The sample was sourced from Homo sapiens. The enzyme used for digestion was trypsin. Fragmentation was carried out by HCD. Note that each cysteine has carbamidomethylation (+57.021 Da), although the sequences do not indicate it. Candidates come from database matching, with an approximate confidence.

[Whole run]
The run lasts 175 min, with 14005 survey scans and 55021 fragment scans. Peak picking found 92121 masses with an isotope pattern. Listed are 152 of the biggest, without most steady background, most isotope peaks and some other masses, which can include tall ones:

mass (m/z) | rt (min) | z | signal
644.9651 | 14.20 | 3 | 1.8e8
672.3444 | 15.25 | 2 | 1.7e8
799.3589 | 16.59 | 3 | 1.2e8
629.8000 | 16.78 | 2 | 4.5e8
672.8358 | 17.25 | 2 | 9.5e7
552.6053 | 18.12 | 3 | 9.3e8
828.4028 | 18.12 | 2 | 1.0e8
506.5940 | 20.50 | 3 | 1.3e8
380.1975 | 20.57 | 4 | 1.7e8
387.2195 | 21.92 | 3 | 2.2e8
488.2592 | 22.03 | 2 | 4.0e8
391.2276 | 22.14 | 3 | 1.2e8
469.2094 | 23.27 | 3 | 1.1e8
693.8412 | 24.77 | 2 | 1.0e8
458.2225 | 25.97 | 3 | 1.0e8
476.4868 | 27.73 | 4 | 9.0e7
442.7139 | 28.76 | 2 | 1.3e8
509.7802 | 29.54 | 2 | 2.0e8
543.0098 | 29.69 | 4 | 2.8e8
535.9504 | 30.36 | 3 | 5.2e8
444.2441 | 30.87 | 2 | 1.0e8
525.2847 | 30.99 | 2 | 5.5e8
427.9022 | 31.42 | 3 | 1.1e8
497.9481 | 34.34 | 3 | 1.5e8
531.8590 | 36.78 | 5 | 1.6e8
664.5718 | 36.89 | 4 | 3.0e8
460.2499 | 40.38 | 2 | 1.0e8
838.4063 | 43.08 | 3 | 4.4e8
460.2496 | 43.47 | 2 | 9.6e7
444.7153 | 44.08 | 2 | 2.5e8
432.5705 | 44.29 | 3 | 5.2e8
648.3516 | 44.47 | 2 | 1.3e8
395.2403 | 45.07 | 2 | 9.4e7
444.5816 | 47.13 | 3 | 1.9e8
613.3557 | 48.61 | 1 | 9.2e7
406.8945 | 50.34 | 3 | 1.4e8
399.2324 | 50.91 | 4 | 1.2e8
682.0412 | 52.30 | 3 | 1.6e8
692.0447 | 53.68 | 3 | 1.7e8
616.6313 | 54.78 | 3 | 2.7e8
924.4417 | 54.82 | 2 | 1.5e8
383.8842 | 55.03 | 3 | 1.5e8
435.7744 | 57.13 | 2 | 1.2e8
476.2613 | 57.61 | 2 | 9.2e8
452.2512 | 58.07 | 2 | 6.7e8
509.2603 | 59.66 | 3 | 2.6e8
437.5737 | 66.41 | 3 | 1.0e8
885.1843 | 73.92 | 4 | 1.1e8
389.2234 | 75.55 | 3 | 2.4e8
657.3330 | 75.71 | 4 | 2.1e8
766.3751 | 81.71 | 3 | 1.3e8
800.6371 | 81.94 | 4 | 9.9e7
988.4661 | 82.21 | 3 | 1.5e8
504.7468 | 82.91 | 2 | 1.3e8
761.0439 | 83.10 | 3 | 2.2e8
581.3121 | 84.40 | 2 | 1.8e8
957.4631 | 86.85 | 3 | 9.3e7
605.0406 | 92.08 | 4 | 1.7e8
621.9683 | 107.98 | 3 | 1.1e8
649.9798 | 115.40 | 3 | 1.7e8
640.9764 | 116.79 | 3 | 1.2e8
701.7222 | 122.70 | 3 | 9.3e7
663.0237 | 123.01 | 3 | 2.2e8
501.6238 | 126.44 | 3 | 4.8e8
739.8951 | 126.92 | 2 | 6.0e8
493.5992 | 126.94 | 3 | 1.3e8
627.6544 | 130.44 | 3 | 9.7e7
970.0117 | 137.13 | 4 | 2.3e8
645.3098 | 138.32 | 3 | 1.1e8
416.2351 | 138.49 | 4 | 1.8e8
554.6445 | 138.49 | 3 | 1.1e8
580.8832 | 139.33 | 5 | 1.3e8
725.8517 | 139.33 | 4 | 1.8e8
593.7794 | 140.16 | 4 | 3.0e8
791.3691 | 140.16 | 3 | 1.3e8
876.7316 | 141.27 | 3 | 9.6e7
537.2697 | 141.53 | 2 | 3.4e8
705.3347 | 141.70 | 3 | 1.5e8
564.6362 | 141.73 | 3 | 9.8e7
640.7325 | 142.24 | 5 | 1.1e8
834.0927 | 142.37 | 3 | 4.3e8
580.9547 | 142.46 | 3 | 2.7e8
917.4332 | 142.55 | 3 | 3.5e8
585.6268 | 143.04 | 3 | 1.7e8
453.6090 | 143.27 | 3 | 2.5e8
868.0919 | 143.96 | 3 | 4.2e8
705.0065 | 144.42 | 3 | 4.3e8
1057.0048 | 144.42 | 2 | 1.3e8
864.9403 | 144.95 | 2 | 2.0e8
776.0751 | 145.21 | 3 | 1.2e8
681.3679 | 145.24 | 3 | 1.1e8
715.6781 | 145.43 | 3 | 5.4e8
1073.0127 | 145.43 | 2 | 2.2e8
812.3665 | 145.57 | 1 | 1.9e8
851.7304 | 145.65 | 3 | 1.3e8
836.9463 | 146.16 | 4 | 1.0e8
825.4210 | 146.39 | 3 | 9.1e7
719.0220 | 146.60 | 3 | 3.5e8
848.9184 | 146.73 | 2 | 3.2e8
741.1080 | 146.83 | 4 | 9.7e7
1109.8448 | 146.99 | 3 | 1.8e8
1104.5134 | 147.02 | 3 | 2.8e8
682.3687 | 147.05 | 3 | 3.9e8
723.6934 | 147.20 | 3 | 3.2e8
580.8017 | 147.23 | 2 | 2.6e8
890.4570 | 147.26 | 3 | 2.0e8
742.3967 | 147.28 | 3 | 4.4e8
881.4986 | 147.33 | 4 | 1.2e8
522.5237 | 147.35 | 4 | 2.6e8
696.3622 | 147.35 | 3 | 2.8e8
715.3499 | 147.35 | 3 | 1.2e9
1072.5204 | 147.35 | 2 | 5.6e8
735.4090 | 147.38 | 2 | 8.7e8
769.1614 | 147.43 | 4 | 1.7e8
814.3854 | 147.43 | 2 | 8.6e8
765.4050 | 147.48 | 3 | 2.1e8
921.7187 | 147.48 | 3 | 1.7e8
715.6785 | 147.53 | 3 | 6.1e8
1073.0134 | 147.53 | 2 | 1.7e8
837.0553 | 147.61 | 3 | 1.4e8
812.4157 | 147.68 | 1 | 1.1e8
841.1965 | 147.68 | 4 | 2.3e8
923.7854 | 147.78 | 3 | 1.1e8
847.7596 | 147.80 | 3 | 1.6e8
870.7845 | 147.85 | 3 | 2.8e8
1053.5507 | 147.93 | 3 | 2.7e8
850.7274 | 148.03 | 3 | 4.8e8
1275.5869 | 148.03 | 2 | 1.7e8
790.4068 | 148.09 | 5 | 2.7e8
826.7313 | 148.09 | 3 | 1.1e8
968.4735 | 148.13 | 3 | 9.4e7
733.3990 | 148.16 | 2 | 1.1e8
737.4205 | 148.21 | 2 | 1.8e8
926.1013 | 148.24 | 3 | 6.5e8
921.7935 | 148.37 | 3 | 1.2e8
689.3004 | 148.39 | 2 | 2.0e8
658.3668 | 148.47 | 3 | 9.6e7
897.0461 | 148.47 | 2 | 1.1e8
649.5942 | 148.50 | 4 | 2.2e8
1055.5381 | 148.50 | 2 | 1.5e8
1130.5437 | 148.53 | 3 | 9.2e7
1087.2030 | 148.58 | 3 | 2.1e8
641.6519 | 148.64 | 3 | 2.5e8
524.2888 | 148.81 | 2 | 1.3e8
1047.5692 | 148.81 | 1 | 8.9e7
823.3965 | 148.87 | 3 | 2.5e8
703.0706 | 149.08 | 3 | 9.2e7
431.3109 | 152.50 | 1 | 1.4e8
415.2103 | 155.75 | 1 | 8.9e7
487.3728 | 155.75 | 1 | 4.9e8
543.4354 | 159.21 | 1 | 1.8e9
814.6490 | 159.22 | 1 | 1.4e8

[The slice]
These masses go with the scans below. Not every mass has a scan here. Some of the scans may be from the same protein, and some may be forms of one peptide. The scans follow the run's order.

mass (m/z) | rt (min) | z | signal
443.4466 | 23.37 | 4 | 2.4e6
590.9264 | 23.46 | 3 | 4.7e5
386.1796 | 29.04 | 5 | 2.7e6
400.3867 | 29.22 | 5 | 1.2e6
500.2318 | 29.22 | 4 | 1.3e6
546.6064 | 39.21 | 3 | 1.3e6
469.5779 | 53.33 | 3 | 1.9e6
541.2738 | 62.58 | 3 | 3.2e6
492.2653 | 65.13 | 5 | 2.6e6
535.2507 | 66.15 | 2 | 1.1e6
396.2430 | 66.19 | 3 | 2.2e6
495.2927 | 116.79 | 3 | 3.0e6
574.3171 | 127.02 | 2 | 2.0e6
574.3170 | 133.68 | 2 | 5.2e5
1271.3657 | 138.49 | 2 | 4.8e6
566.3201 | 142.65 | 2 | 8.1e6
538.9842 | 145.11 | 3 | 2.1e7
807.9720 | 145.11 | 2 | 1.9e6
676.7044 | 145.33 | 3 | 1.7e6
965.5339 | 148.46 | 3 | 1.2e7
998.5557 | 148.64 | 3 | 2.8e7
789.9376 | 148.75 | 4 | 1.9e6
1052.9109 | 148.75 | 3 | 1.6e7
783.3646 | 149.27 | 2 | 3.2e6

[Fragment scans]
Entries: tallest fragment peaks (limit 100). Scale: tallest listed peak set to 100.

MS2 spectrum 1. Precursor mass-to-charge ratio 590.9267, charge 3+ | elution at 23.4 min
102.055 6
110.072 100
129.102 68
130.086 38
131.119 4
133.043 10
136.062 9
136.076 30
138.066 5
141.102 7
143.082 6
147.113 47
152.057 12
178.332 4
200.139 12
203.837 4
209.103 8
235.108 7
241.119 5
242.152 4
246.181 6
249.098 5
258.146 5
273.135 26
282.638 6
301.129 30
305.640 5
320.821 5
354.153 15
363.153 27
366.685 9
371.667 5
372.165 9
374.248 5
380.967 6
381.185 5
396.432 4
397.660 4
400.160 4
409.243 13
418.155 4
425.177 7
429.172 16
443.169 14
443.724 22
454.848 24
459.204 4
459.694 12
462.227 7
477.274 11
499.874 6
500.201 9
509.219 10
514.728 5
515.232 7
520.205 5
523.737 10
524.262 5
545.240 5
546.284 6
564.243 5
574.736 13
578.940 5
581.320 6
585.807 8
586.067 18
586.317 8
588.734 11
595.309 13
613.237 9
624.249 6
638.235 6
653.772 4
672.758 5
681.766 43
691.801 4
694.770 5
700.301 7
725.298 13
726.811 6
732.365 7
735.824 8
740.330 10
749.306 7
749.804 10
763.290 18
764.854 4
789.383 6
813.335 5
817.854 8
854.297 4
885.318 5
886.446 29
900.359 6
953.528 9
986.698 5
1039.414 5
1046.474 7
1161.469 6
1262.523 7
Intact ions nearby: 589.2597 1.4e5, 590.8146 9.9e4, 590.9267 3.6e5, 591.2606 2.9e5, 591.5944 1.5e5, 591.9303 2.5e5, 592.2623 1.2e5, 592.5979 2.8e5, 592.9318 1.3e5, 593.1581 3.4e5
Putative peptide: HYAHTDCPGHADYVK [99%]
Peak assignments:
ion	m/z
imm H	110.07
y1-18	129.10
y1-17	130.09
imm C(cam)	133.04
imm Y	136.08
y1	147.11
internal AH	209.10
internal YA	235.11
y2	246.18
a2	273.14
b2	301.13
b5^2	305.64
b3-18	354.15
b6^2	363.15
y6^2	366.69
b3	372.17
y3	409.24
internal AHTD	425.18
b7^2	443.17
y8^2	443.72
b4	509.22
y9-18^2	514.73
y9-17^2	515.23
b9^2	520.21
y9^2	523.74
y4	524.26
y14^3	545.24
b10^2	588.73
y5	595.31
b11^2	624.25
b12-18^2	672.76
b12^2	681.77
y12-17^2	691.80
y12^2	700.30
b6	725.30
y13-18^2	726.81
y6	732.37
y13^2	735.82
b13^2	763.29
y7	789.38
b7	885.32
y8	886.45
b9	1039.41
y9	1046.47
y11	1262.52

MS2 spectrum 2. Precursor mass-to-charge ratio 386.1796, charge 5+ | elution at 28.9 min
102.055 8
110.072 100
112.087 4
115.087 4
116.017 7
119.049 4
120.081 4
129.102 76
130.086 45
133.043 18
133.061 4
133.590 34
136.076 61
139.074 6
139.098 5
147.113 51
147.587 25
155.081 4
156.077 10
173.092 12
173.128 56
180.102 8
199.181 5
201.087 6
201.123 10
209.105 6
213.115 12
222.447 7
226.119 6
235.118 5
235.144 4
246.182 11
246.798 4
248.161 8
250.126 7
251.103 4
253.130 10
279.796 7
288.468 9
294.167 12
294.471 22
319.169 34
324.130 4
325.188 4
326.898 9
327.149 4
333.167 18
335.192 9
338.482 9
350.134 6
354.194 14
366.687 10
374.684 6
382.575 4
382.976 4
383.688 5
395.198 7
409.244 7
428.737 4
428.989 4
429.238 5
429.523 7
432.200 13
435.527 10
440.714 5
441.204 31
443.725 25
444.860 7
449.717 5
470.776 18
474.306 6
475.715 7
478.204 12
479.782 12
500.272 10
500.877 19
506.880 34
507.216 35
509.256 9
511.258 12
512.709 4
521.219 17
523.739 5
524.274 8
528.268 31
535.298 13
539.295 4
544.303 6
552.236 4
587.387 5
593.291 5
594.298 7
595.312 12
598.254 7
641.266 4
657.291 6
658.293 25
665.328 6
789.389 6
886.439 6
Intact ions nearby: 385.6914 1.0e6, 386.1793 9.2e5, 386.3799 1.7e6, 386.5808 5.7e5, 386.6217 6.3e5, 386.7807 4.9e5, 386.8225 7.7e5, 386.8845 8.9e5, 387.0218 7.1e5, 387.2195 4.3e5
Relative to scan 1, this peptide measures about 156.10 Da heavier. Shared peaks include scan 1's y3, y4, y5, y6^2, y7, y8, y8^2 and y9^2. Shifted by that mass, divided by the ion's charge: scan 1's b3 to 528.27 (b4 here), b4 to 665.33 (b5 here), b5^2 to 383.69 (b6^2 here), b6^2 to 441.20 (b7^2 here), b7^2 to 521.22 (b8^2 here).
Putative peptide: RHYAHTDCPGHADYVK [99%]
Peak assignments:
ion	m/z
imm H	110.07
imm R-17	112.09
y1-18	129.10
y1-17	130.09
imm C(cam)	133.04
imm Y	136.08
b2-17^2	139.07
y1	147.11
b2^2	147.59
internal PG	155.08
internal AH	209.11
b5^3	222.45
y2	246.18
b2	294.17
b7^3	294.47
internal HAD	324.13
b5^2	333.17
internal ADY	350.13
y6^2	366.69
b6-18^2	374.68
p-18^5	382.58
b6^2	383.69
y7^2	395.20
y3	409.24
a3	429.24
b7-18^2	432.20
b7^2	441.20
y8^2	443.73
b11^3	444.86
internal PGHAD	478.20
a4	500.27
b13^3	506.88
b13^3 isotope	507.22
b8-17^2	512.71
b8^2	521.22
y9^2	523.74
y4	524.27
b4	528.27
y5	595.31
b10^2	598.25
internal PGHADY	641.27
b5	665.33
y7	789.39
y8	886.44

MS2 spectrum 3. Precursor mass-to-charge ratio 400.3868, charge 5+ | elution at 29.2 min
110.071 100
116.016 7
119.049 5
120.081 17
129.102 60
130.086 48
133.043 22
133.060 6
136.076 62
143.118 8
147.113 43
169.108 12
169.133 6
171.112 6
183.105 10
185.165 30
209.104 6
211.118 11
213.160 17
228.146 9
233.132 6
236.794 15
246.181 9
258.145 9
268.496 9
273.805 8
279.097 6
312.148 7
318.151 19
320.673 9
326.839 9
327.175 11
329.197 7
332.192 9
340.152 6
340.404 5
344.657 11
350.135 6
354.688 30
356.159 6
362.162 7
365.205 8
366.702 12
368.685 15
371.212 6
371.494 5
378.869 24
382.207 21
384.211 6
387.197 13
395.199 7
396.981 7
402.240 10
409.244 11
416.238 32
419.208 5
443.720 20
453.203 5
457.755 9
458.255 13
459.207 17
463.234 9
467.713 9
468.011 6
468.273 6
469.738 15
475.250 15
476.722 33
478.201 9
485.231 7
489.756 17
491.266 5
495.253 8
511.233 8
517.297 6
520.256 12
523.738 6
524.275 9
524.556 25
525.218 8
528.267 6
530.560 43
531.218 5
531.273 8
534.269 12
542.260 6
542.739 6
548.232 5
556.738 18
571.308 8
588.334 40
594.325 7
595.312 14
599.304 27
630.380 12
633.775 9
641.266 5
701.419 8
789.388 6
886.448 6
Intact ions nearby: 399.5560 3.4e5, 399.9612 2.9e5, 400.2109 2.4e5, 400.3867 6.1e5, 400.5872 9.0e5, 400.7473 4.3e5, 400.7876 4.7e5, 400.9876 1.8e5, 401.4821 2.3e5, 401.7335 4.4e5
Against scan 2, the neutral mass is about 71.04 Da heavier. The peaks in common include scan 2's y3, y4, y5, y7, y7^2, y8, y8^2 and y9^2. Moved by the same mass, divided by the ion's charge: that scan's b2 to 365.21 (b3 here), b2^2 to 183.11 (b3^2 here), b4 to 599.30 (b5 here), b5^2 to 368.69 (b6^2 here), b6^2 to 419.21 (b7^2 here).
Putative peptide: ARHYAHTDCPGHADYVK [99%]
Peak assignments:
ion	m/z
imm H	110.07
y1-18	129.10
y1-17	130.09
imm C(cam)	133.04
imm Y	136.08
y1	147.11
b3^2	183.11
internal AH	209.10
b2-17	211.12
b2	228.15
y2	246.18
internal DY	279.10
b8^3	318.15
internal ADY	350.14
b3	365.21
b6^2	368.69
b9^3	371.49
y7^2	395.20
p-17^5	396.98
y3	409.24
b7^2	419.21
y8^2	443.72
b8-18^2	467.71
b8^2	476.72
internal PGHAD	478.20
y9^2	523.74
y4	524.28
b4	528.27
b14^3	530.56
b9^2	556.74
a5	571.31
y5	595.31
b5	599.30
b11^2	633.78
internal PGHADY	641.27
y7	789.39
y8	886.45

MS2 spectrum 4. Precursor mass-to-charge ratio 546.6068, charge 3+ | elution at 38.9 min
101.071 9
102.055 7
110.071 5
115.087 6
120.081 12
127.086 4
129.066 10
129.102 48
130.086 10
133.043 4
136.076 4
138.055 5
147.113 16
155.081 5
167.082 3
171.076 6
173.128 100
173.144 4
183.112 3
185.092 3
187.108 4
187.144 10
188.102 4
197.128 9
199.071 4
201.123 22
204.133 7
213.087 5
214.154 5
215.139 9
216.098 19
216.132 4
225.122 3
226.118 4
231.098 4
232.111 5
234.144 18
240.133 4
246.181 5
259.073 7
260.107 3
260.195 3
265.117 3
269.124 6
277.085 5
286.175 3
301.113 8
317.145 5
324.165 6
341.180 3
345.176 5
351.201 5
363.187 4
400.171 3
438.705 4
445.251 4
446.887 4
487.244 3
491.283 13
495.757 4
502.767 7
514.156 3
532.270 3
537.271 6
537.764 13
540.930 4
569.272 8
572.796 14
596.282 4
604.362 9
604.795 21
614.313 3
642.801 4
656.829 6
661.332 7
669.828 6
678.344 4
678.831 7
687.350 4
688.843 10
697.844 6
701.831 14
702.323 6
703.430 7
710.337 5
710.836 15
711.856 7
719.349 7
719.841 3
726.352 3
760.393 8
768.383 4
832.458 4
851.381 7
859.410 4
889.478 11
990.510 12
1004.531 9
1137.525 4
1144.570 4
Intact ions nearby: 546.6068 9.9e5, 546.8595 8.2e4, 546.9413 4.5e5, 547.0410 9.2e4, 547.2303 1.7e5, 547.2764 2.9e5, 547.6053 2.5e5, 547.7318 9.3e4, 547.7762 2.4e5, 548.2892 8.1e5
Putative peptide: TNTLAM[Oxidation]TEEEKNIK [95%]
Peak assignments:
ion	m/z
imm E	102.06
y1-18	129.10
y1-17	130.09
y1	147.11
a2	188.10
b2-17	199.07
b2	216.10
y2	260.20
b3	317.15
y8-17^2	487.24
y8^2	495.76
y9-64^2	537.27
p-17^3	540.93
y9^2	569.27
y10-64^2	572.80
y10-17^2	596.28
y10^2	604.80
y11^2	661.33
y12^2	711.86
y7	889.48
y8	990.51
y9	1137.53
Probably co-isolated: TVEM[Oxidation]RDGEVIKESK (3+), giving b2 201.12, y2 234.14, y3 363.19, y4 491.28, y5 604.36, y6 703.43

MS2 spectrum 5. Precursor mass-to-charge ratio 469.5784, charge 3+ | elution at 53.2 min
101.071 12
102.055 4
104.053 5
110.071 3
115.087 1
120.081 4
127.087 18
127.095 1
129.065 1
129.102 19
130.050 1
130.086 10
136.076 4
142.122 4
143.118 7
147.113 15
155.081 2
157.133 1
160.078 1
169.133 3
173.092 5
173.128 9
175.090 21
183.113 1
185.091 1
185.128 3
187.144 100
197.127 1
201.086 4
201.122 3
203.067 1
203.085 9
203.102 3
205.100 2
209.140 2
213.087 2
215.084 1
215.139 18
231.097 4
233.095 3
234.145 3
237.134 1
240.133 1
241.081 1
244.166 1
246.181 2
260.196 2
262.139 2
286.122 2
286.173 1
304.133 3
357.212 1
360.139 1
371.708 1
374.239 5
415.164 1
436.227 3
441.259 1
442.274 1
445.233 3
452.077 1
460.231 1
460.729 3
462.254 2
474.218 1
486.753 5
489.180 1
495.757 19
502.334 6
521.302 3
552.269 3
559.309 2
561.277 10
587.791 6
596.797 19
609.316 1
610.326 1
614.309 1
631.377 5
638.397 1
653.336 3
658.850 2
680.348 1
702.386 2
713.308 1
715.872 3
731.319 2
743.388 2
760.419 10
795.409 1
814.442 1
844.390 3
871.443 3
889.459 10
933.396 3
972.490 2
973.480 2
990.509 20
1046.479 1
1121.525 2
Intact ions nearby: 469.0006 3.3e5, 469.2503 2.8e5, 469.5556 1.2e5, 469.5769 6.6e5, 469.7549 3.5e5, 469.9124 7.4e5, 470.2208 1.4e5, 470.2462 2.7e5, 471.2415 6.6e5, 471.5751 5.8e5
Against scan 4, this peptide measures about 231.09 Da lighter. Shared peaks include scan 4's y1, y2, y7, y8 and y8^2.
Putative peptide: TLAMTEEEKNIK [99%]
Peak assignments:
ion	m/z
imm E	102.06
imm M	104.05
y1-18	129.10
y1-17	130.09
y1	147.11
internal LA-28	157.13
internal AM-28	175.09
internal LA	185.13
a2	187.14
b2-18	197.13
internal AM	203.09
internal TE-28	203.10
internal MT-28	205.10
internal TE-18	213.09
internal MT-18	215.08
b2	215.14
internal TE	231.10
internal MT	233.10
y2	260.20
internal AMT-18	286.12
b3	286.17
internal AMT	304.13
y3-17	357.21
internal TEE	360.14
y6-18^2	371.71
y3	374.24
y7-18^2	436.23
y7^2	445.23
y8-18^2	486.75
internal TEEE	489.18
y8^2	495.76
y4	502.33
y9-18^2	552.27
y9^2	561.28
y10-18^2	587.79
y10^2	596.80
y5	631.38
y11^2	653.34
y6-17	743.39
y6	760.42
y7-18	871.44
y7	889.46
y8-18	972.49
y8-17	973.48
y8	990.51

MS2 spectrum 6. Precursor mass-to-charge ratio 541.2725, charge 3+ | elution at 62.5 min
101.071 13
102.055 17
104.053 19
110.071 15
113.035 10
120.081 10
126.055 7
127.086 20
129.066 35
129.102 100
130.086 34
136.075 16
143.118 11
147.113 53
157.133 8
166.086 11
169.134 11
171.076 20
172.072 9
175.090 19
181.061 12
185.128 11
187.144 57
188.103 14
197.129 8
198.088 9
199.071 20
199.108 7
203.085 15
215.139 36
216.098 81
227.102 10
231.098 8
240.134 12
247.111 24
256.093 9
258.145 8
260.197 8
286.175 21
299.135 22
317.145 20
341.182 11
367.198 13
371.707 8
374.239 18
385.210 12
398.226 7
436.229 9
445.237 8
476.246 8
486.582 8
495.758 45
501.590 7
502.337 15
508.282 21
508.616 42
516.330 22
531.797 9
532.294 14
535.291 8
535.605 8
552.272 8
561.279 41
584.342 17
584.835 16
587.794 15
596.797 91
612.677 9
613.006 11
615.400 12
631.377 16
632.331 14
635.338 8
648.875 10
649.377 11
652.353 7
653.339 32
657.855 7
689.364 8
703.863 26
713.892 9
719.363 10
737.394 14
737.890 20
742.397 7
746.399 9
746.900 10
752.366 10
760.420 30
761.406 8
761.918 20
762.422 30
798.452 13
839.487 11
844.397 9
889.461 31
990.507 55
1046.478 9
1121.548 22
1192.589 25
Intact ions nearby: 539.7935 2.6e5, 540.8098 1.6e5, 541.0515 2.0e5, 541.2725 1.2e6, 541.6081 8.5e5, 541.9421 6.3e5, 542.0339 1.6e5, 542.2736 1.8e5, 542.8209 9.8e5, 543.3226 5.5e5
Relative to scan 4, this peptide measures about 16.00 Da lighter. Shared peaks include that scan's b2, b3, y1, y2, y7, y8 and y8^2. Moved by the same mass, divided by the ion's charge: scan 4's y9^2 to 561.28, y10^2 to 596.80, y11^2 to 653.34, y12^2 to 703.86.
Putative peptide: TNTLAMTEEEKNIK [99%]
Peak assignments:
ion	m/z
imm E	102.06
imm M	104.05
y1-18	129.10
y1-17	130.09
y1	147.11
internal LA-28	157.13
internal AM-28	175.09
internal LA	185.13
internal TL-28	187.14
a2	188.10
internal TL-18	197.13
b2-18	198.09
b2-17	199.07
internal AM	203.09
internal TL	215.14
b2	216.10
internal TE	231.10
internal EK-18	240.13
internal EK	258.15
y2	260.20
internal TLA	286.18
b3-18	299.14
b3	317.15
y6-18^2	371.71
y3	374.24
y7-18^2	436.23
y7^2	445.24
y8^2	495.76
y4	502.34
y9-18^2	552.27
y9^2	561.28
y10-18^2	587.79
y10^2	596.80
y5	631.38
y11^2	653.34
y12^2	703.86
y13-17^2	752.37
y6	760.42
y7	889.46
y8	990.51
y9	1121.55
y10	1192.59

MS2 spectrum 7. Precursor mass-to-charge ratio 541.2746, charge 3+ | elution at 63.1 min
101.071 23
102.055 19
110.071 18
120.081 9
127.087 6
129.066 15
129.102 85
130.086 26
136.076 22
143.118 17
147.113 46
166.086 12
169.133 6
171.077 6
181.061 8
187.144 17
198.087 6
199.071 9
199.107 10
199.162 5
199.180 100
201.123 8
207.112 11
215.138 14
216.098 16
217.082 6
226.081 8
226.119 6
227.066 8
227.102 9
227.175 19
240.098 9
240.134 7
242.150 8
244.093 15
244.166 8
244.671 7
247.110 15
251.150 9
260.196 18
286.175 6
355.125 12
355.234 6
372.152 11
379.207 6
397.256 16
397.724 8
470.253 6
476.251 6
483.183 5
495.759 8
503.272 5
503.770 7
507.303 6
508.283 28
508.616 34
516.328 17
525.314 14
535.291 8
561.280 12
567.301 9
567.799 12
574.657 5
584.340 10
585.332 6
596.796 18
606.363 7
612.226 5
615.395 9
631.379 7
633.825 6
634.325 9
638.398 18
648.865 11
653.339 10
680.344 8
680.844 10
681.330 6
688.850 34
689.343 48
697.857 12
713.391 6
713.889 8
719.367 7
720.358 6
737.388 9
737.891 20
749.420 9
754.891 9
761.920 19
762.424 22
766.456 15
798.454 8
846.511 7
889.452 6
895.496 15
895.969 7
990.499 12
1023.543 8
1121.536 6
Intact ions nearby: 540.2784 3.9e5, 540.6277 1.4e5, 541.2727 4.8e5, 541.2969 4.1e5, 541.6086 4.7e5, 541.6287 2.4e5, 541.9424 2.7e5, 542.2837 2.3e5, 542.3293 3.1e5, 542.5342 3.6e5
Same precursor as scan 6. The peaks in common include that scan's y5, y7, y8, y8^2, y9, y9^2, y10^2 and y11^2.
Putative peptide: TNTLAMTEEEKNIK [90%]
Peak assignments:
ion	m/z
imm E	102.06
y1-18	129.10
y1-17	130.09
y1	147.11
b2-18	198.09
b2-17	199.07
b2	216.10
y2	260.20
y8^2	495.76
y9^2	561.28
y10^2	596.80
y5	631.38
y11^2	653.34
y7	889.45
y8	990.50
y9	1121.54

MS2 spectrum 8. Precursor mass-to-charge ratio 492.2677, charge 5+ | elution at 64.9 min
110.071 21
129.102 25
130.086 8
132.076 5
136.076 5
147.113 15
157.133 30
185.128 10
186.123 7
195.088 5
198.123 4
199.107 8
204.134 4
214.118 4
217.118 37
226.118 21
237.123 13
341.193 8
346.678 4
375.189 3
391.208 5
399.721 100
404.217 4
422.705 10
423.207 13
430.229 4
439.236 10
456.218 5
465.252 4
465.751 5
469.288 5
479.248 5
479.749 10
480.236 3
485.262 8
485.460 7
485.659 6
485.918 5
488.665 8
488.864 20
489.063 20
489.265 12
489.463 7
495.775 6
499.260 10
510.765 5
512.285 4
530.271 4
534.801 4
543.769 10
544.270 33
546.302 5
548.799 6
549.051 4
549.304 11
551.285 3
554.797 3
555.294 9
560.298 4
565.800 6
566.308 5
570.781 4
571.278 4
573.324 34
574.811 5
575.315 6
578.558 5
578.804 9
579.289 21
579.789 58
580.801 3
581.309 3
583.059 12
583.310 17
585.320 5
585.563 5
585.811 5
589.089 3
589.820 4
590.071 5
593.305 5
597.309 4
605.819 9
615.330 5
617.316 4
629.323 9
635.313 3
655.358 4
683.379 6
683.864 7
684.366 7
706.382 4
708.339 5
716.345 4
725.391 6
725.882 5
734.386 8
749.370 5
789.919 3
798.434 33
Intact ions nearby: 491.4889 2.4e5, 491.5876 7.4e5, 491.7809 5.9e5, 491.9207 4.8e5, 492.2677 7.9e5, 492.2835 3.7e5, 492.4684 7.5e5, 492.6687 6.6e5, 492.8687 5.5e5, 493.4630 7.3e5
Putative peptide: KTYVRDKPHVNVGTIGHVDHGK [99%]
Peak assignments:
ion	m/z
imm H	110.07
y1-18	129.10
y1-17	130.09
imm Y	136.08
y1	147.11
y2-18	186.12
y2	204.13
y3	341.19
y6^2	346.68
y7^2	375.19
y4	456.22
p-18^5	488.67
p-17^5	488.86
p-17^5 isotope	489.06
p-17^5 2nd isotope	489.27
p-17^5 3rd isotope	489.46
y10^2	510.77
b9-17^2	554.80
y5	555.29
y11^2	560.30
y12^2	617.32
b19^3	706.38
y7	749.37
b14-17^2	789.92
b14^2	798.43

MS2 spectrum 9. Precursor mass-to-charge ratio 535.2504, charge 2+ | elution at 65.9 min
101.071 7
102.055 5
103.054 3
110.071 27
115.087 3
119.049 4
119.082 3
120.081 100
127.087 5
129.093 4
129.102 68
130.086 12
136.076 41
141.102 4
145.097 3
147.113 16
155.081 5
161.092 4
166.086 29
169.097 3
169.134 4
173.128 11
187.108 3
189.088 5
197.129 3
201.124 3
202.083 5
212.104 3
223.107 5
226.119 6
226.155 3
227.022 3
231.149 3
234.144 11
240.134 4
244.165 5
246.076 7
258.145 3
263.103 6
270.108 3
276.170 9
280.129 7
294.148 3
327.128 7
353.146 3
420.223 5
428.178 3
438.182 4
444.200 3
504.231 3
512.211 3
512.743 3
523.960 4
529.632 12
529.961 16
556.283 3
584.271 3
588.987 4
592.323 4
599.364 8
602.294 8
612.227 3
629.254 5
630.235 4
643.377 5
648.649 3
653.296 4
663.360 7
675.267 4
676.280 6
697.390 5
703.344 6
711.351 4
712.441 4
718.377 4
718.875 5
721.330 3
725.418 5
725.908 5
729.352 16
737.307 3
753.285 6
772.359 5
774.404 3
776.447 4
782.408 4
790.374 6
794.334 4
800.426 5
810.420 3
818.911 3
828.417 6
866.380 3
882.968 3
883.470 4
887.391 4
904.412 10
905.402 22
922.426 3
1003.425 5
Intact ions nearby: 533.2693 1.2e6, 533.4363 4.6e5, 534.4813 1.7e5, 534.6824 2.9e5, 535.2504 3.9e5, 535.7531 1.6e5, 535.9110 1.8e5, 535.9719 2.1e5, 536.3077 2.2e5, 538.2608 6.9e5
Putative peptide: FKGPGDTSNF [99%]
Peak assignments:
ion	m/z
imm F	120.08
y1	166.09
internal GPG	212.10
y2-17	263.10
internal PGD	270.11
b2	276.17
y2	280.13
internal GPGD	327.13
b9-17^2	444.20
b6	602.29
b7	703.34
y7	737.31
b8-18	772.36
b8	790.37
y8	794.33
b9-17	887.39
b9	904.41
y9-17	905.40
y9	922.43

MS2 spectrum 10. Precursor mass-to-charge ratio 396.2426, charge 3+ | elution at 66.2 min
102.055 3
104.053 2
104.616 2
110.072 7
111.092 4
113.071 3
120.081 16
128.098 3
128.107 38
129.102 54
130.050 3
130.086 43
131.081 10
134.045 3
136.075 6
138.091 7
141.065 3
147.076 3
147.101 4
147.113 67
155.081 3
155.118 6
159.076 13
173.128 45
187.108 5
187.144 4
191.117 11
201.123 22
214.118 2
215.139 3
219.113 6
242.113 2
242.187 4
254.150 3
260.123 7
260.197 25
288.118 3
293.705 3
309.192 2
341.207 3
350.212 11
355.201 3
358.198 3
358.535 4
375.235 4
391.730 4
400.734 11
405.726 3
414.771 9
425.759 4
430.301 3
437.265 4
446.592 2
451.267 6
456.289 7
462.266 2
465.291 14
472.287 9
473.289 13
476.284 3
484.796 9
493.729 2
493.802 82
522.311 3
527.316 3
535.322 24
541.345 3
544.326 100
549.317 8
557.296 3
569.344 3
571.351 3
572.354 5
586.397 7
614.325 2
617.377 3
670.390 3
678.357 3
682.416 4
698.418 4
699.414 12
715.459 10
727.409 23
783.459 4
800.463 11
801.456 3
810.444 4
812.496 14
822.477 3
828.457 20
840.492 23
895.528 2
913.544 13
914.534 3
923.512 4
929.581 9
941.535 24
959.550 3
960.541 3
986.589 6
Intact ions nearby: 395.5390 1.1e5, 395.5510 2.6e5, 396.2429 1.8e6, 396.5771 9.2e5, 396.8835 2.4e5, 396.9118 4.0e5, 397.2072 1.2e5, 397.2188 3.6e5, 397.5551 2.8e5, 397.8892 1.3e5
Putative peptide: VTGTLERGILK [99%]
Peak assignments:
ion	m/z
imm E	102.06
y1-18	129.10
y1-17	130.09
internal TG-28	131.08
internal TG-18	141.07
y1	147.11
internal TG	159.08
a2	173.13
y3^2	187.14
b2	201.12
internal TL	215.14
internal TGT-18	242.11
y2-18	242.19
internal TGT	260.12
y2	260.20
y5^2	293.71
y7^2	414.77
y4	430.30
y8-18^2	456.29
y8^2	465.29
y9-18^2	484.80
y9^2	493.80
y10-18^2	535.32
y10^2	544.33
y5	586.40
y6-17	698.42
y8	929.58
y9	986.59

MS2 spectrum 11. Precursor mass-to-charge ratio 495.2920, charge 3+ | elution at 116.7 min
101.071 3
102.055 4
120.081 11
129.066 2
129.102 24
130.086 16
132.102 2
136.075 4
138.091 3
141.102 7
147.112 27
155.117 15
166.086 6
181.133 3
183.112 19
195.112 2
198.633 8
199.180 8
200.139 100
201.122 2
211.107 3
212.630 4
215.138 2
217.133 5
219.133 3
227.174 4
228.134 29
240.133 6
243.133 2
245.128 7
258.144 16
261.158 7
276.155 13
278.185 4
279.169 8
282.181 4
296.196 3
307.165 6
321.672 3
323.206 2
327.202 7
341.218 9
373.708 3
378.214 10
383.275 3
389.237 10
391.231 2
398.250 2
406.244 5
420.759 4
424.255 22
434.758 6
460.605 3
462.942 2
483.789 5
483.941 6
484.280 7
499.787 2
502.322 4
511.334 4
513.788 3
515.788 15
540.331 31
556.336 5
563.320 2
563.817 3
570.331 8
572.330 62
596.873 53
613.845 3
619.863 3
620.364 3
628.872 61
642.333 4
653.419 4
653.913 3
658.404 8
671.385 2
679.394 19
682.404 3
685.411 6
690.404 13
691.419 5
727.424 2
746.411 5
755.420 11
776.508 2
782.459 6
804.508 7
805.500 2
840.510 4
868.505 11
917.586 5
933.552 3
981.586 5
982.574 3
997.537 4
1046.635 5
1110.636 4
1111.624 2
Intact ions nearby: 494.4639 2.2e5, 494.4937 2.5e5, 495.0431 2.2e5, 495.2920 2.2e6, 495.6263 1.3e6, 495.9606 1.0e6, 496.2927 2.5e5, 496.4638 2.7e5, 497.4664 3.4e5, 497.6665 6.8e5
Putative peptide: NLILRQPM[Oxidation]ILEK [80%]; NLILRQP[Oxidation]MILEK [15%]
Peak assignments, assuming the first:
ion	m/z
imm Q	101.07
imm E	102.06
y1-18	129.10
y1-17	130.09
y1	147.11
internal LI-28	199.18
a2	200.14
b2-17	211.11
internal LE-28	215.14
internal LI	227.17
b2	228.13
internal LE	243.13
y2-18	258.14
y2	276.16
b3-18	323.21
b3	341.22
y6^2	373.71
internal ILR	383.28
y3	389.24
internal LRQ	398.25
y8-64^2	483.79
y4	502.32
internal ILRQ	511.33
y8^2	515.79
y9-64^2	540.33
y9-18^2	563.32
y9-17^2	563.82
y9^2	572.33
y10-64^2	596.87
y10-18^2	619.86
y10-17^2	620.36
y10^2	628.87
y11-64^2	653.42
y11^2	685.41
y6	746.41

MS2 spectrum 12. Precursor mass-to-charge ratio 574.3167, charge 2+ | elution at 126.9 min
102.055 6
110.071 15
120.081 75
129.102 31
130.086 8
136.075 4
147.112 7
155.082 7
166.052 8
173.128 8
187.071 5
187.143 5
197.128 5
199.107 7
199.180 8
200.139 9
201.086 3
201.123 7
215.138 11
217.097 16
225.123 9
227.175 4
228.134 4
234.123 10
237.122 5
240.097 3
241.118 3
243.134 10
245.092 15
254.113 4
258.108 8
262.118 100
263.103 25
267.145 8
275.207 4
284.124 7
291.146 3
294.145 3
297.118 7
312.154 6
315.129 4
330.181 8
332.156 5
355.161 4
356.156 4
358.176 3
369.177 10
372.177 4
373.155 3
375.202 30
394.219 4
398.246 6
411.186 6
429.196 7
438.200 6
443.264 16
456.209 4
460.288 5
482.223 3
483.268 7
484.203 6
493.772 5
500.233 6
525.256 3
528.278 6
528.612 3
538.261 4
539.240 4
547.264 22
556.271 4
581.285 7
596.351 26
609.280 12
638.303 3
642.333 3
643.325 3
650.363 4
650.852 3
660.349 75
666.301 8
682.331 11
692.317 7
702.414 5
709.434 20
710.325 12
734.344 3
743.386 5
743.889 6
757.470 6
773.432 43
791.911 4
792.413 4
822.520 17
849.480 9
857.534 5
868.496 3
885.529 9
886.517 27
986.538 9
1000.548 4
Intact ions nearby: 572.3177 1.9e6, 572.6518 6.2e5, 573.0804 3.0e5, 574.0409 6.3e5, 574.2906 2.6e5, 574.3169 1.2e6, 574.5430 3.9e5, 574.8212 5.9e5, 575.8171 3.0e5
Putative peptide: FNLILRQPM[Oxidation] [98%]
Peak assignments:
ion	m/z
y1-64	102.06
imm F	120.08
y1	166.05
y2-64	199.11
internal LI-28	199.18
internal NL-28	200.14
internal LI	227.18
internal NL	228.13
a2	234.12
b2-17	245.09
b2	262.12
y2	263.10
b3-17	358.18
y3-18	373.16
b3	375.20
b7^2	443.26
y4-64	483.27
y4	547.26
y5-64	596.35
y5-17	643.33
y5	660.35
y6-64	709.43
b6	757.47
y6	773.43
y7-64	822.52
a7	857.53
b7-17	868.50
b7	885.53
y7	886.52

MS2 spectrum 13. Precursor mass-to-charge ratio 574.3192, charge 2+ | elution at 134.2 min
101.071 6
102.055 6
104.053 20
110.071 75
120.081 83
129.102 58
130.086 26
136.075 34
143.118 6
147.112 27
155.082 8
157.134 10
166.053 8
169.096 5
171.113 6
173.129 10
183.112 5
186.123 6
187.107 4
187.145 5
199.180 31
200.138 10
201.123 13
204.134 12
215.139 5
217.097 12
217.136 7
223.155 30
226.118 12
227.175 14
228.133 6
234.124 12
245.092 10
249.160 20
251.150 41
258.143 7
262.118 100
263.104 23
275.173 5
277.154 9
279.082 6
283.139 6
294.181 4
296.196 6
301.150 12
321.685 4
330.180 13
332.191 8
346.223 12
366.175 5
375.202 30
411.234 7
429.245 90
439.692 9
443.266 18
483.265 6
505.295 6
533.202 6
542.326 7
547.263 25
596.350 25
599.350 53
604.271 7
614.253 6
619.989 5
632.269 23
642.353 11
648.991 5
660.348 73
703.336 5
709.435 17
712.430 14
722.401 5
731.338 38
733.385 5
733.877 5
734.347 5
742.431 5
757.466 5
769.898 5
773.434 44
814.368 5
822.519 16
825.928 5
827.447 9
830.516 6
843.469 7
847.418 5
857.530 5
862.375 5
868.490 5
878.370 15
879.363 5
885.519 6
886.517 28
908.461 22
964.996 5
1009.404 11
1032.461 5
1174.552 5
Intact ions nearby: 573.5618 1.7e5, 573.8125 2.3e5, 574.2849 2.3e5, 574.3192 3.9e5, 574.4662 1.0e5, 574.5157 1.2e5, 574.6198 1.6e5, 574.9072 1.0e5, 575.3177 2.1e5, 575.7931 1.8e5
Same precursor as scan 12, but 7 min later. The peaks in common include that scan's b7, b7^2, y1, y2, y4, y5, y6 and y7.
Putative peptide: FNLILRQPM[Oxidation] [95%]
Peak assignments:
ion	m/z
imm Q	101.07
y1-64	102.06
imm M	104.05
imm F	120.08
y1	166.05
a2	234.12
b2-17	245.09
b2	262.12
y2	263.10
b3	375.20
b7^2	443.27
y4-64	483.27
y4	547.26
y5-64	596.35
y5	660.35
y6-64	709.44
b6	757.47
y6	773.43
y7-64	822.52
a7	857.53
b7-17	868.49
b7	885.52
y7	886.52

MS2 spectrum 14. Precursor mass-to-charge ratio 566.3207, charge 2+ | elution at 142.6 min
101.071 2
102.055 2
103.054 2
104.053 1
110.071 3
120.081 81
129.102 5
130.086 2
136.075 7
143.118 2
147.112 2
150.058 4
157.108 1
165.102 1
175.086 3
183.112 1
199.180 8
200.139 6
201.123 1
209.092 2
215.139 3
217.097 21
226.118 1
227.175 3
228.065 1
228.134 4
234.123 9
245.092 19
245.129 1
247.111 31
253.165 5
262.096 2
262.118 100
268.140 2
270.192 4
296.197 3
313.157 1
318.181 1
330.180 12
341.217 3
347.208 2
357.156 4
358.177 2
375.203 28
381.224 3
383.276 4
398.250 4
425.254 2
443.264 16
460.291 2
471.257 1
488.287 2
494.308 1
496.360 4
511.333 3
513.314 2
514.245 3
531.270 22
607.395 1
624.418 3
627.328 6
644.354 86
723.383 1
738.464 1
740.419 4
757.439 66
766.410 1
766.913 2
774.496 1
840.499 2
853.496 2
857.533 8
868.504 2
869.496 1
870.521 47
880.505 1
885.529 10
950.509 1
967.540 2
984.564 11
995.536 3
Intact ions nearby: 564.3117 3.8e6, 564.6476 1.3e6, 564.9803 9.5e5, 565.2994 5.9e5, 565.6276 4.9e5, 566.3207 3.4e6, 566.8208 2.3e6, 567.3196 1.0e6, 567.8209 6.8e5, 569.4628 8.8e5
Compared with scan 12, this peptide measures about 15.99 Da lighter. Shared peaks include scan 12's b2, b3, b7 and b7^2. Moved by the same mass: that scan's y1 to 150.06, y2 to 247.11, y4 to 531.27, y5 to 644.35, y6 to 757.44.
Putative peptide: FNLILRQPM [99%]
Peak assignments:
ion	m/z
imm Q	101.07
imm M	104.05
imm F	120.08
y1	150.06
internal LI-28	199.18
internal NL-28	200.14
internal QP	226.12
internal LI	227.18
internal NL	228.13
a2	234.12
b2-17	245.09
y2	247.11
b2	262.12
internal LR	270.19
internal NLI	341.22
a3	347.21
y3-18	357.16
b3-17	358.18
b3	375.20
internal ILR	383.28
internal LRQ	398.25
b7^2	443.26
a4	460.29
b4-17	471.26
b4	488.29
internal LILR	496.36
internal ILRQ	511.33
y4-17	514.25
y4	531.27
y5-17	627.33
y5	644.35
y6	757.44
y7-17	853.50
a7	857.53
b7-17	868.50
y7	870.52
b7	885.53
y8-17	967.54
y8	984.56

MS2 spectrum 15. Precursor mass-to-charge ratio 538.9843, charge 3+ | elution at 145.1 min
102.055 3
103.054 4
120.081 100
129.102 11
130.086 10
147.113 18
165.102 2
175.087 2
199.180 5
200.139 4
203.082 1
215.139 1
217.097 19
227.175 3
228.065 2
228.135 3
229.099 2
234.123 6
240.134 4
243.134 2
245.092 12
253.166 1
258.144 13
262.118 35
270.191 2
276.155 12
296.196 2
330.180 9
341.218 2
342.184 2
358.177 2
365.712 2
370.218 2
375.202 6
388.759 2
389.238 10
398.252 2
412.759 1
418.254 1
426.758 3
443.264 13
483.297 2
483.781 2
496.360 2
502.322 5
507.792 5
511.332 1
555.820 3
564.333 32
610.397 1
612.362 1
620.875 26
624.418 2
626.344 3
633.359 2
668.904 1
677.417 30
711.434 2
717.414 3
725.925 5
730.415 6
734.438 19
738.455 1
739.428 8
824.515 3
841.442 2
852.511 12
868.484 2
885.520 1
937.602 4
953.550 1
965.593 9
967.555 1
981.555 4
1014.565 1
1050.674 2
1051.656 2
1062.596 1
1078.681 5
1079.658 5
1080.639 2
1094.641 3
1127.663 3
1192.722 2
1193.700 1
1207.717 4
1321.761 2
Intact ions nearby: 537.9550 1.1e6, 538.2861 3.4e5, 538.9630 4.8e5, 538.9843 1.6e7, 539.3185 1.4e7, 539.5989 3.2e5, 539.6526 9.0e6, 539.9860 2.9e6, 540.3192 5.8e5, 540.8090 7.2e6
Against scan 14, the neutral mass is about 483.30 Da heavier. The peaks in common include that scan's b2, b3, b7 and b7^2. Shifted by that mass: scan 14's y1 to 633.36 (y5 here), y2 to 730.42 (y6 here), y5 to 1127.66 (y9 here).
Putative peptide: FNLILRQPMILEK [99%]
Peak assignments:
ion	m/z
imm E	102.06
imm F	120.08
y1-18	129.10
y1-17	130.09
y1	147.11
internal LI-28	199.18
internal NL-28	200.14
internal LE-28	215.14
internal LI	227.18
internal NL	228.14
internal PM	229.10
a2	234.12
internal LE	243.13
b2-17	245.09
y2-18	258.14
b2	262.12
internal LR	270.19
y2	276.16
internal NLI	341.22
internal PMI	342.18
b3-17	358.18
y6^2	365.71
b3	375.20
y3	389.24
internal LRQ	398.25
b7^2	443.26
internal LILR	496.36
y4	502.32
y8^2	507.79
internal ILRQ	511.33
y9-17^2	555.82
y9^2	564.33
y10-17^2	612.36
y10^2	620.88
y5	633.36
y11-17^2	668.90
y11^2	677.42
y6	730.42
y12^2	734.44
y7-17	841.44
b7	885.52
y9	1127.66

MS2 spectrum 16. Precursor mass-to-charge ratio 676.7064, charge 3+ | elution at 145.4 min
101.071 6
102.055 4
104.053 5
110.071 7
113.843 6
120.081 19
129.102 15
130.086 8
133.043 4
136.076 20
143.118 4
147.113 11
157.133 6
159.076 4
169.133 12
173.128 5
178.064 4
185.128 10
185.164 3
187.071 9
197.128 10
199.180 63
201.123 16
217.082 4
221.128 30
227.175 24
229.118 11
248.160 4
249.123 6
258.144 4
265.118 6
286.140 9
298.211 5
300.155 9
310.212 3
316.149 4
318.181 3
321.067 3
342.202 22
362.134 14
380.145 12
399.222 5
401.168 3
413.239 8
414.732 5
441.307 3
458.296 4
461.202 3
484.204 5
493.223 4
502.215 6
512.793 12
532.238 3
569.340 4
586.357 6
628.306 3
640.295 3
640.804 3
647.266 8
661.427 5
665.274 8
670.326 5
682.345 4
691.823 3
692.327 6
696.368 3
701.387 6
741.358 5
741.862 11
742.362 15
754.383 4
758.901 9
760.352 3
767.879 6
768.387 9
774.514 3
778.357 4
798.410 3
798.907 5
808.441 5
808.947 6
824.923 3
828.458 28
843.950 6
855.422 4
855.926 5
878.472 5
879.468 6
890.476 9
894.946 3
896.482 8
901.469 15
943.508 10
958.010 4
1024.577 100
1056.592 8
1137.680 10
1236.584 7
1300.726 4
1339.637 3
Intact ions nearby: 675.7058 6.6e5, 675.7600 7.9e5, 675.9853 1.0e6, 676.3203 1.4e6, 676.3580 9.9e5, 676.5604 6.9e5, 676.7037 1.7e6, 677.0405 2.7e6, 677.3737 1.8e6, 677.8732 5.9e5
Putative peptide: LLDAVDTYIPVPARDLEK [99%]
Peak assignments:
ion	m/z
imm E	102.06
y1-18	129.10
y1-17	130.09
imm Y	136.08
y1	147.11
internal DA-28	159.08
internal PV-28	169.13
internal DA	187.07
internal PV	197.13
a2	199.18
internal LD-28	201.12
internal DT	217.08
b2	227.18
internal LD	229.12
y2-18	258.14
internal TY	265.12
internal DAV	286.14
internal LDA	300.16
internal IPV	310.21
internal VDT	316.15
b3	342.20
internal DTY-18	362.13
internal DTY	380.15
internal LDAV	399.22
internal DAVD	401.17
b4	413.24
y7^2	414.73
y9^2	512.79
y10^2	569.34
y12^2	701.39
y13^2	758.90
y14^2	808.44
y14^2 isotope	808.95
y7	828.46
y15^2	843.95
y16^2	901.47
y17^2	958.01
y9	1024.58
y11	1300.73

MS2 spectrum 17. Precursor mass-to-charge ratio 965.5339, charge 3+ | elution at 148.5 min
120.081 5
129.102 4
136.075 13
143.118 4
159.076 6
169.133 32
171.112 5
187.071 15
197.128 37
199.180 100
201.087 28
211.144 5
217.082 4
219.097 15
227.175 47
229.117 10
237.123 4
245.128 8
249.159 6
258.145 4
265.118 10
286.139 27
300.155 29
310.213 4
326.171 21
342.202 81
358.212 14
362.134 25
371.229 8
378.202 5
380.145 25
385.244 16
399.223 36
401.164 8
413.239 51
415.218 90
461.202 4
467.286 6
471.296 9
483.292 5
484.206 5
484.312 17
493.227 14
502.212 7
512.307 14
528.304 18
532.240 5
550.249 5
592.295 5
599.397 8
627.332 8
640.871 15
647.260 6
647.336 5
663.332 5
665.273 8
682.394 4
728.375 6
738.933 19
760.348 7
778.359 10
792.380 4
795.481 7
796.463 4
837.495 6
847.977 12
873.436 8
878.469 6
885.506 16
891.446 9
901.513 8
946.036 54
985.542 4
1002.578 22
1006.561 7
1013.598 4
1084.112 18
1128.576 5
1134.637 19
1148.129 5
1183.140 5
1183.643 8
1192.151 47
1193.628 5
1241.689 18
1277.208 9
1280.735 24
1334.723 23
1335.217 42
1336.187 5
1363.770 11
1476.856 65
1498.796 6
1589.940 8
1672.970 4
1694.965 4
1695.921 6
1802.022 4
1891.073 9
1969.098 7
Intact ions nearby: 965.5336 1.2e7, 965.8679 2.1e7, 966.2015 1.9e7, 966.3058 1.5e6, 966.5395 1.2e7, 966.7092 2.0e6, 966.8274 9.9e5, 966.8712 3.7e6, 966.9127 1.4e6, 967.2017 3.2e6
Against scan 16, the neutral mass is about 866.48 Da heavier. The peaks in common include that scan's b2, b3 and b4. Shifted by that mass, divided by the ion's charge: that scan's y1 to 1013.60 (y9 here), y7 to 1694.97 (y15 here), y7^2 to 847.98 (y15^2 here), y9 to 1891.07 (y17 here), y9^2 to 946.04 (y17^2 here).
Putative peptide: LLDAVDTYIPVPARDLEKPFLLPVEA [99%]
Peak assignments:
ion	m/z
imm F	120.08
imm Y	136.08
internal AV-28	143.12
internal DA-28	159.08
internal PV-28	169.13
internal AV	171.11
internal DA	187.07
internal PV	197.13
a2	199.18
y2-18	201.09
internal IP	211.14
internal DT	217.08
y2	219.10
b2	227.18
internal LD	229.12
internal TY-28	237.12
internal PF	245.13
internal EK	258.15
internal TY	265.12
internal DAV	286.14
y3-18	300.16
internal IPV	310.21
internal PVE	326.17
b3	342.20
internal PFL	358.21
internal DTY-18	362.13
internal LEK	371.23
internal TYI	378.20
internal DTY	380.15
a4	385.24
internal LDAV	399.22
internal DAVD	401.16
b4	413.24
y4	415.22
internal PFLL	471.30
a5	484.31
internal DTYI	493.23
b5	512.31
y5	528.30
b6	627.33
b7	728.38
y15^2	847.98
b8-18	873.44
y8	885.51
b8	891.45
y17^2	946.04
y18^2	1002.58
y9	1013.60
y19^2	1084.11
y20^2	1134.64
y21-18^2	1183.14
y21-17^2	1183.64
y21^2	1192.15
y22^2	1241.69
y23^2	1277.21
y24^2	1334.72
y24^2 isotope	1335.22
y15	1694.97
y17	1891.07

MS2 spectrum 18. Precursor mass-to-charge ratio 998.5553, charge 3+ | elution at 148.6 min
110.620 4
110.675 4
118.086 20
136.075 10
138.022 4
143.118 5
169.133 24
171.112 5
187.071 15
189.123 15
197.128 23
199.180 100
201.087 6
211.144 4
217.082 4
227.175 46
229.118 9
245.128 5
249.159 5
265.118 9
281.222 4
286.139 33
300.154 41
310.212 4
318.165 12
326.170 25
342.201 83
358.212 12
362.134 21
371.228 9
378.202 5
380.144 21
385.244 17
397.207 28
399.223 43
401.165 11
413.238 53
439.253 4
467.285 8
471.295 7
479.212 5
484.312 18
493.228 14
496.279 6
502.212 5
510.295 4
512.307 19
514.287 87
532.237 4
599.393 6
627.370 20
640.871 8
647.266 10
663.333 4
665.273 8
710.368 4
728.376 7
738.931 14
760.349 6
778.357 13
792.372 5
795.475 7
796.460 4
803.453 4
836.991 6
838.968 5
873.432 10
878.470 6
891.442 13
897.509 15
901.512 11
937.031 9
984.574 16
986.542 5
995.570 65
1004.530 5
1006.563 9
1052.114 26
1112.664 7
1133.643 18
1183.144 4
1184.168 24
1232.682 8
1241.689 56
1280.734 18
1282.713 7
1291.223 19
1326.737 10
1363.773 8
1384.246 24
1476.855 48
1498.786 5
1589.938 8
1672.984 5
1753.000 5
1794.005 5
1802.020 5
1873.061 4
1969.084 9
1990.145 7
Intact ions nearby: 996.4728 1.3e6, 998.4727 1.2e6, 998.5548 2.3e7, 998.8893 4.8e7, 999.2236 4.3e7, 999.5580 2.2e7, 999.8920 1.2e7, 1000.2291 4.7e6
Relative to scan 17, this peptide measures about 99.06 Da heavier. The peaks in common include that scan's b2, b3, b4, b5, b7 and b8. Shifted by that mass: that scan's y2 to 318.17 (y3 here), y4 to 514.29 (y5 here), y5 to 627.37 (y6 here), y8 to 984.57 (y9 here), y9 to 1112.66 (y10 here).
Putative peptide: LLDAVDTYIPVPARDLEKPFLLPVEAV [99%]
Peak assignments:
ion	m/z
y1	118.09
imm Y	136.08
internal PV-28	169.13
y2-18	171.11
internal DA	187.07
y2	189.12
internal PV	197.13
a2	199.18
internal EA	201.09
internal IP	211.14
internal DT	217.08
b2	227.18
internal LD	229.12
internal PF	245.13
internal TY	265.12
internal DAV	286.14
y3-18	300.15
internal IPV	310.21
y3	318.17
internal PVE	326.17
b3	342.20
internal PFL	358.21
internal DTY-18	362.13
internal LEK	371.23
internal TYI	378.20
internal DTY	380.14
a4	385.24
internal PVEA	397.21
y4-18	399.22
internal DAVD	401.17
b4	413.24
internal LPVE	439.25
internal PFLL	471.30
internal VDTY	479.21
a5	484.31
internal DTYI	493.23
y5-18	496.28
b5	512.31
y5	514.29
y6	627.37
b7-18	710.37
b7	728.38
b8-18	873.43
b8	891.44
y16^2	897.51
y9	984.57
y18^2	995.57
b9	1004.53
y19^2	1052.11
y10	1112.66
y20^2	1133.64
y22-18^2	1232.68
y22^2	1241.69
y23-17^2	1282.71
y23^2	1291.22
y24^2	1326.74
y25^2	1384.25
y16	1794.01
y18	1990.15

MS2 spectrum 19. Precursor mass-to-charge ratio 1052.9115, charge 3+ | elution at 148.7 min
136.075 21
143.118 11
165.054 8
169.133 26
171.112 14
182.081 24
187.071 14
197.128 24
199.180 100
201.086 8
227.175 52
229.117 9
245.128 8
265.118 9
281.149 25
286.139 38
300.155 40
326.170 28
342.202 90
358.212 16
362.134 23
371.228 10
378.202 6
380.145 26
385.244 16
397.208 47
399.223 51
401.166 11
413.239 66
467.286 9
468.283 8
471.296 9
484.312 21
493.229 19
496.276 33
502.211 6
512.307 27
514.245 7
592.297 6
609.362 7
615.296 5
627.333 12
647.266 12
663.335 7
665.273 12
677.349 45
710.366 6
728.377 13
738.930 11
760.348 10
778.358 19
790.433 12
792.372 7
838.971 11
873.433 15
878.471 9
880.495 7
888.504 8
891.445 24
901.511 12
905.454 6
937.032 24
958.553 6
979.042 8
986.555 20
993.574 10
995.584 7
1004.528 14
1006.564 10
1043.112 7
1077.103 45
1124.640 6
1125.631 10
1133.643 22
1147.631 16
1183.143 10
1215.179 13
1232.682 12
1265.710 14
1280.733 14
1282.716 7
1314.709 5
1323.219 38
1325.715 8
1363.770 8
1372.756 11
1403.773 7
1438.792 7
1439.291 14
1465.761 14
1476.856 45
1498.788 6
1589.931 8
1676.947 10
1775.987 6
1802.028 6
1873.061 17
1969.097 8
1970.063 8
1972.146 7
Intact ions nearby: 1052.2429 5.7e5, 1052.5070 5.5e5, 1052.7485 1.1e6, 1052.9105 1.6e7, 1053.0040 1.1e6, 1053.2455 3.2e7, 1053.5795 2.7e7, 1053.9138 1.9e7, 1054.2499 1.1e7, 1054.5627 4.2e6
Relative to scan 18, the neutral mass is about 163.07 Da heavier. Recurring here: scan 18's b2, b3, b4, b5, b7, b8 and b9. Moved by the same mass, divided by the ion's charge: scan 18's y1 to 281.15 (y2 here), y5 to 677.35 (y6 here), y6 to 790.43 (y7 here), y9 to 1147.63 (y10 here), y16^2 to 979.04 (y17^2 here).
Putative peptide: LLDAVDTYIPVPARDLEKPFLLPVEAVY [99%]
Peak assignments:
ion	m/z
imm Y	136.08
internal AV-28	143.12
internal PV-28	169.13
internal AV	171.11
y1	182.08
internal DA	187.07
internal PV	197.13
a2	199.18
internal EA	201.09
b2	227.18
internal LD	229.12
internal PF	245.13
internal TY	265.12
y2	281.15
internal DAV	286.14
internal LDA	300.16
internal PVE	326.17
b3	342.20
internal PFL	358.21
internal DTY-18	362.13
internal LEK	371.23
internal TYI	378.20
internal DTY	380.15
a4	385.24
internal PVEA	397.21
internal LDAV	399.22
internal DAVD	401.17
b4	413.24
internal LEKP	468.28
internal PFLL	471.30
a5	484.31
internal DTYI	493.23
internal PVEAV	496.28
b5	512.31
b6	627.33
y6	677.35
b7-18	710.37
b7	728.38
y7	790.43
b8-18	873.43
b8	891.45
y17^2	979.04
b9	1004.53
y19^2	1077.10
y20-18^2	1124.64
y20^2	1133.64
y10	1147.63
y21^2	1215.18
y22^2	1265.71
y23-17^2	1314.71
y23^2	1323.22
y24^2	1372.76
b26^2	1438.79
b26^2 isotope	1439.29

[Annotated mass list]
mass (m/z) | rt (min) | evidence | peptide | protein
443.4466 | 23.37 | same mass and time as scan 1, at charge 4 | HYAHTDCPGHADYVK | TUFM
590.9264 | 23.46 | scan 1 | HYAHTDCPGHADYVK | TUFM
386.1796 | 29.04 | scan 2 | RHYAHTDCPGHADYVK | TUFM
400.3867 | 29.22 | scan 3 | ARHYAHTDCPGHADYVK | TUFM
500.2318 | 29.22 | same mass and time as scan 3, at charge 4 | ARHYAHTDCPGHADYVK | TUFM
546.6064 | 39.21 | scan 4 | TNTLAM[Oxidation]TEEEKNIK | TUFM
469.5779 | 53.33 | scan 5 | TLAMTEEEKNIK | TUFM
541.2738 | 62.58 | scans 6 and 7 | TNTLAMTEEEKNIK | TUFM
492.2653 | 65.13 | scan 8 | KTYVRDKPHVNVGTIGHVDHGK | TUFM
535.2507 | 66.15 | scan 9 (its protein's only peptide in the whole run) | FKGPGDTSNF | PRKACA (rests on one peptide)
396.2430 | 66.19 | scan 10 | VTGTLERGILK | TUFM
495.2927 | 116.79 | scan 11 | NLILRQPM[Oxidation]ILEK (site uncertain) | TUFM
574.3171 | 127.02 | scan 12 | FNLILRQPM[Oxidation] | TUFM
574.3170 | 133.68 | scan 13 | FNLILRQPM[Oxidation] | TUFM
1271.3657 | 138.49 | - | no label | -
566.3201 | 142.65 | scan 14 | FNLILRQPM | TUFM
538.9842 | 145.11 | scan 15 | FNLILRQPMILEK | TUFM
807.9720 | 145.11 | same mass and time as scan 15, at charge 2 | FNLILRQPMILEK | TUFM
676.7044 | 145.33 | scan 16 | LLDAVDTYIPVPARDLEK | TUFM
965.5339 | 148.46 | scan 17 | LLDAVDTYIPVPARDLEKPFLLPVEA | TUFM
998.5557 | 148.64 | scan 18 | LLDAVDTYIPVPARDLEKPFLLPVEAV | TUFM
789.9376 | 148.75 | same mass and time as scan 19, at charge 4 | LLDAVDTYIPVPARDLEKPFLLPVEAVY | TUFM
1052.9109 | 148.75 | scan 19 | LLDAVDTYIPVPARDLEKPFLLPVEAVY | TUFM
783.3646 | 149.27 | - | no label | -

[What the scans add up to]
- Scans 1, 2, 3, 4, 5, 6, 7, 8, 10, 11, 12, 13, 14, 15, 16, 17, 18 and 19: 14 peptides of Elongation factor Tu, mitochondrial (TUFM, P49411). These scans cover residues 52-73, 122-138, 242-269, 278-288, 409-421 and 440-453 of its 455 residues.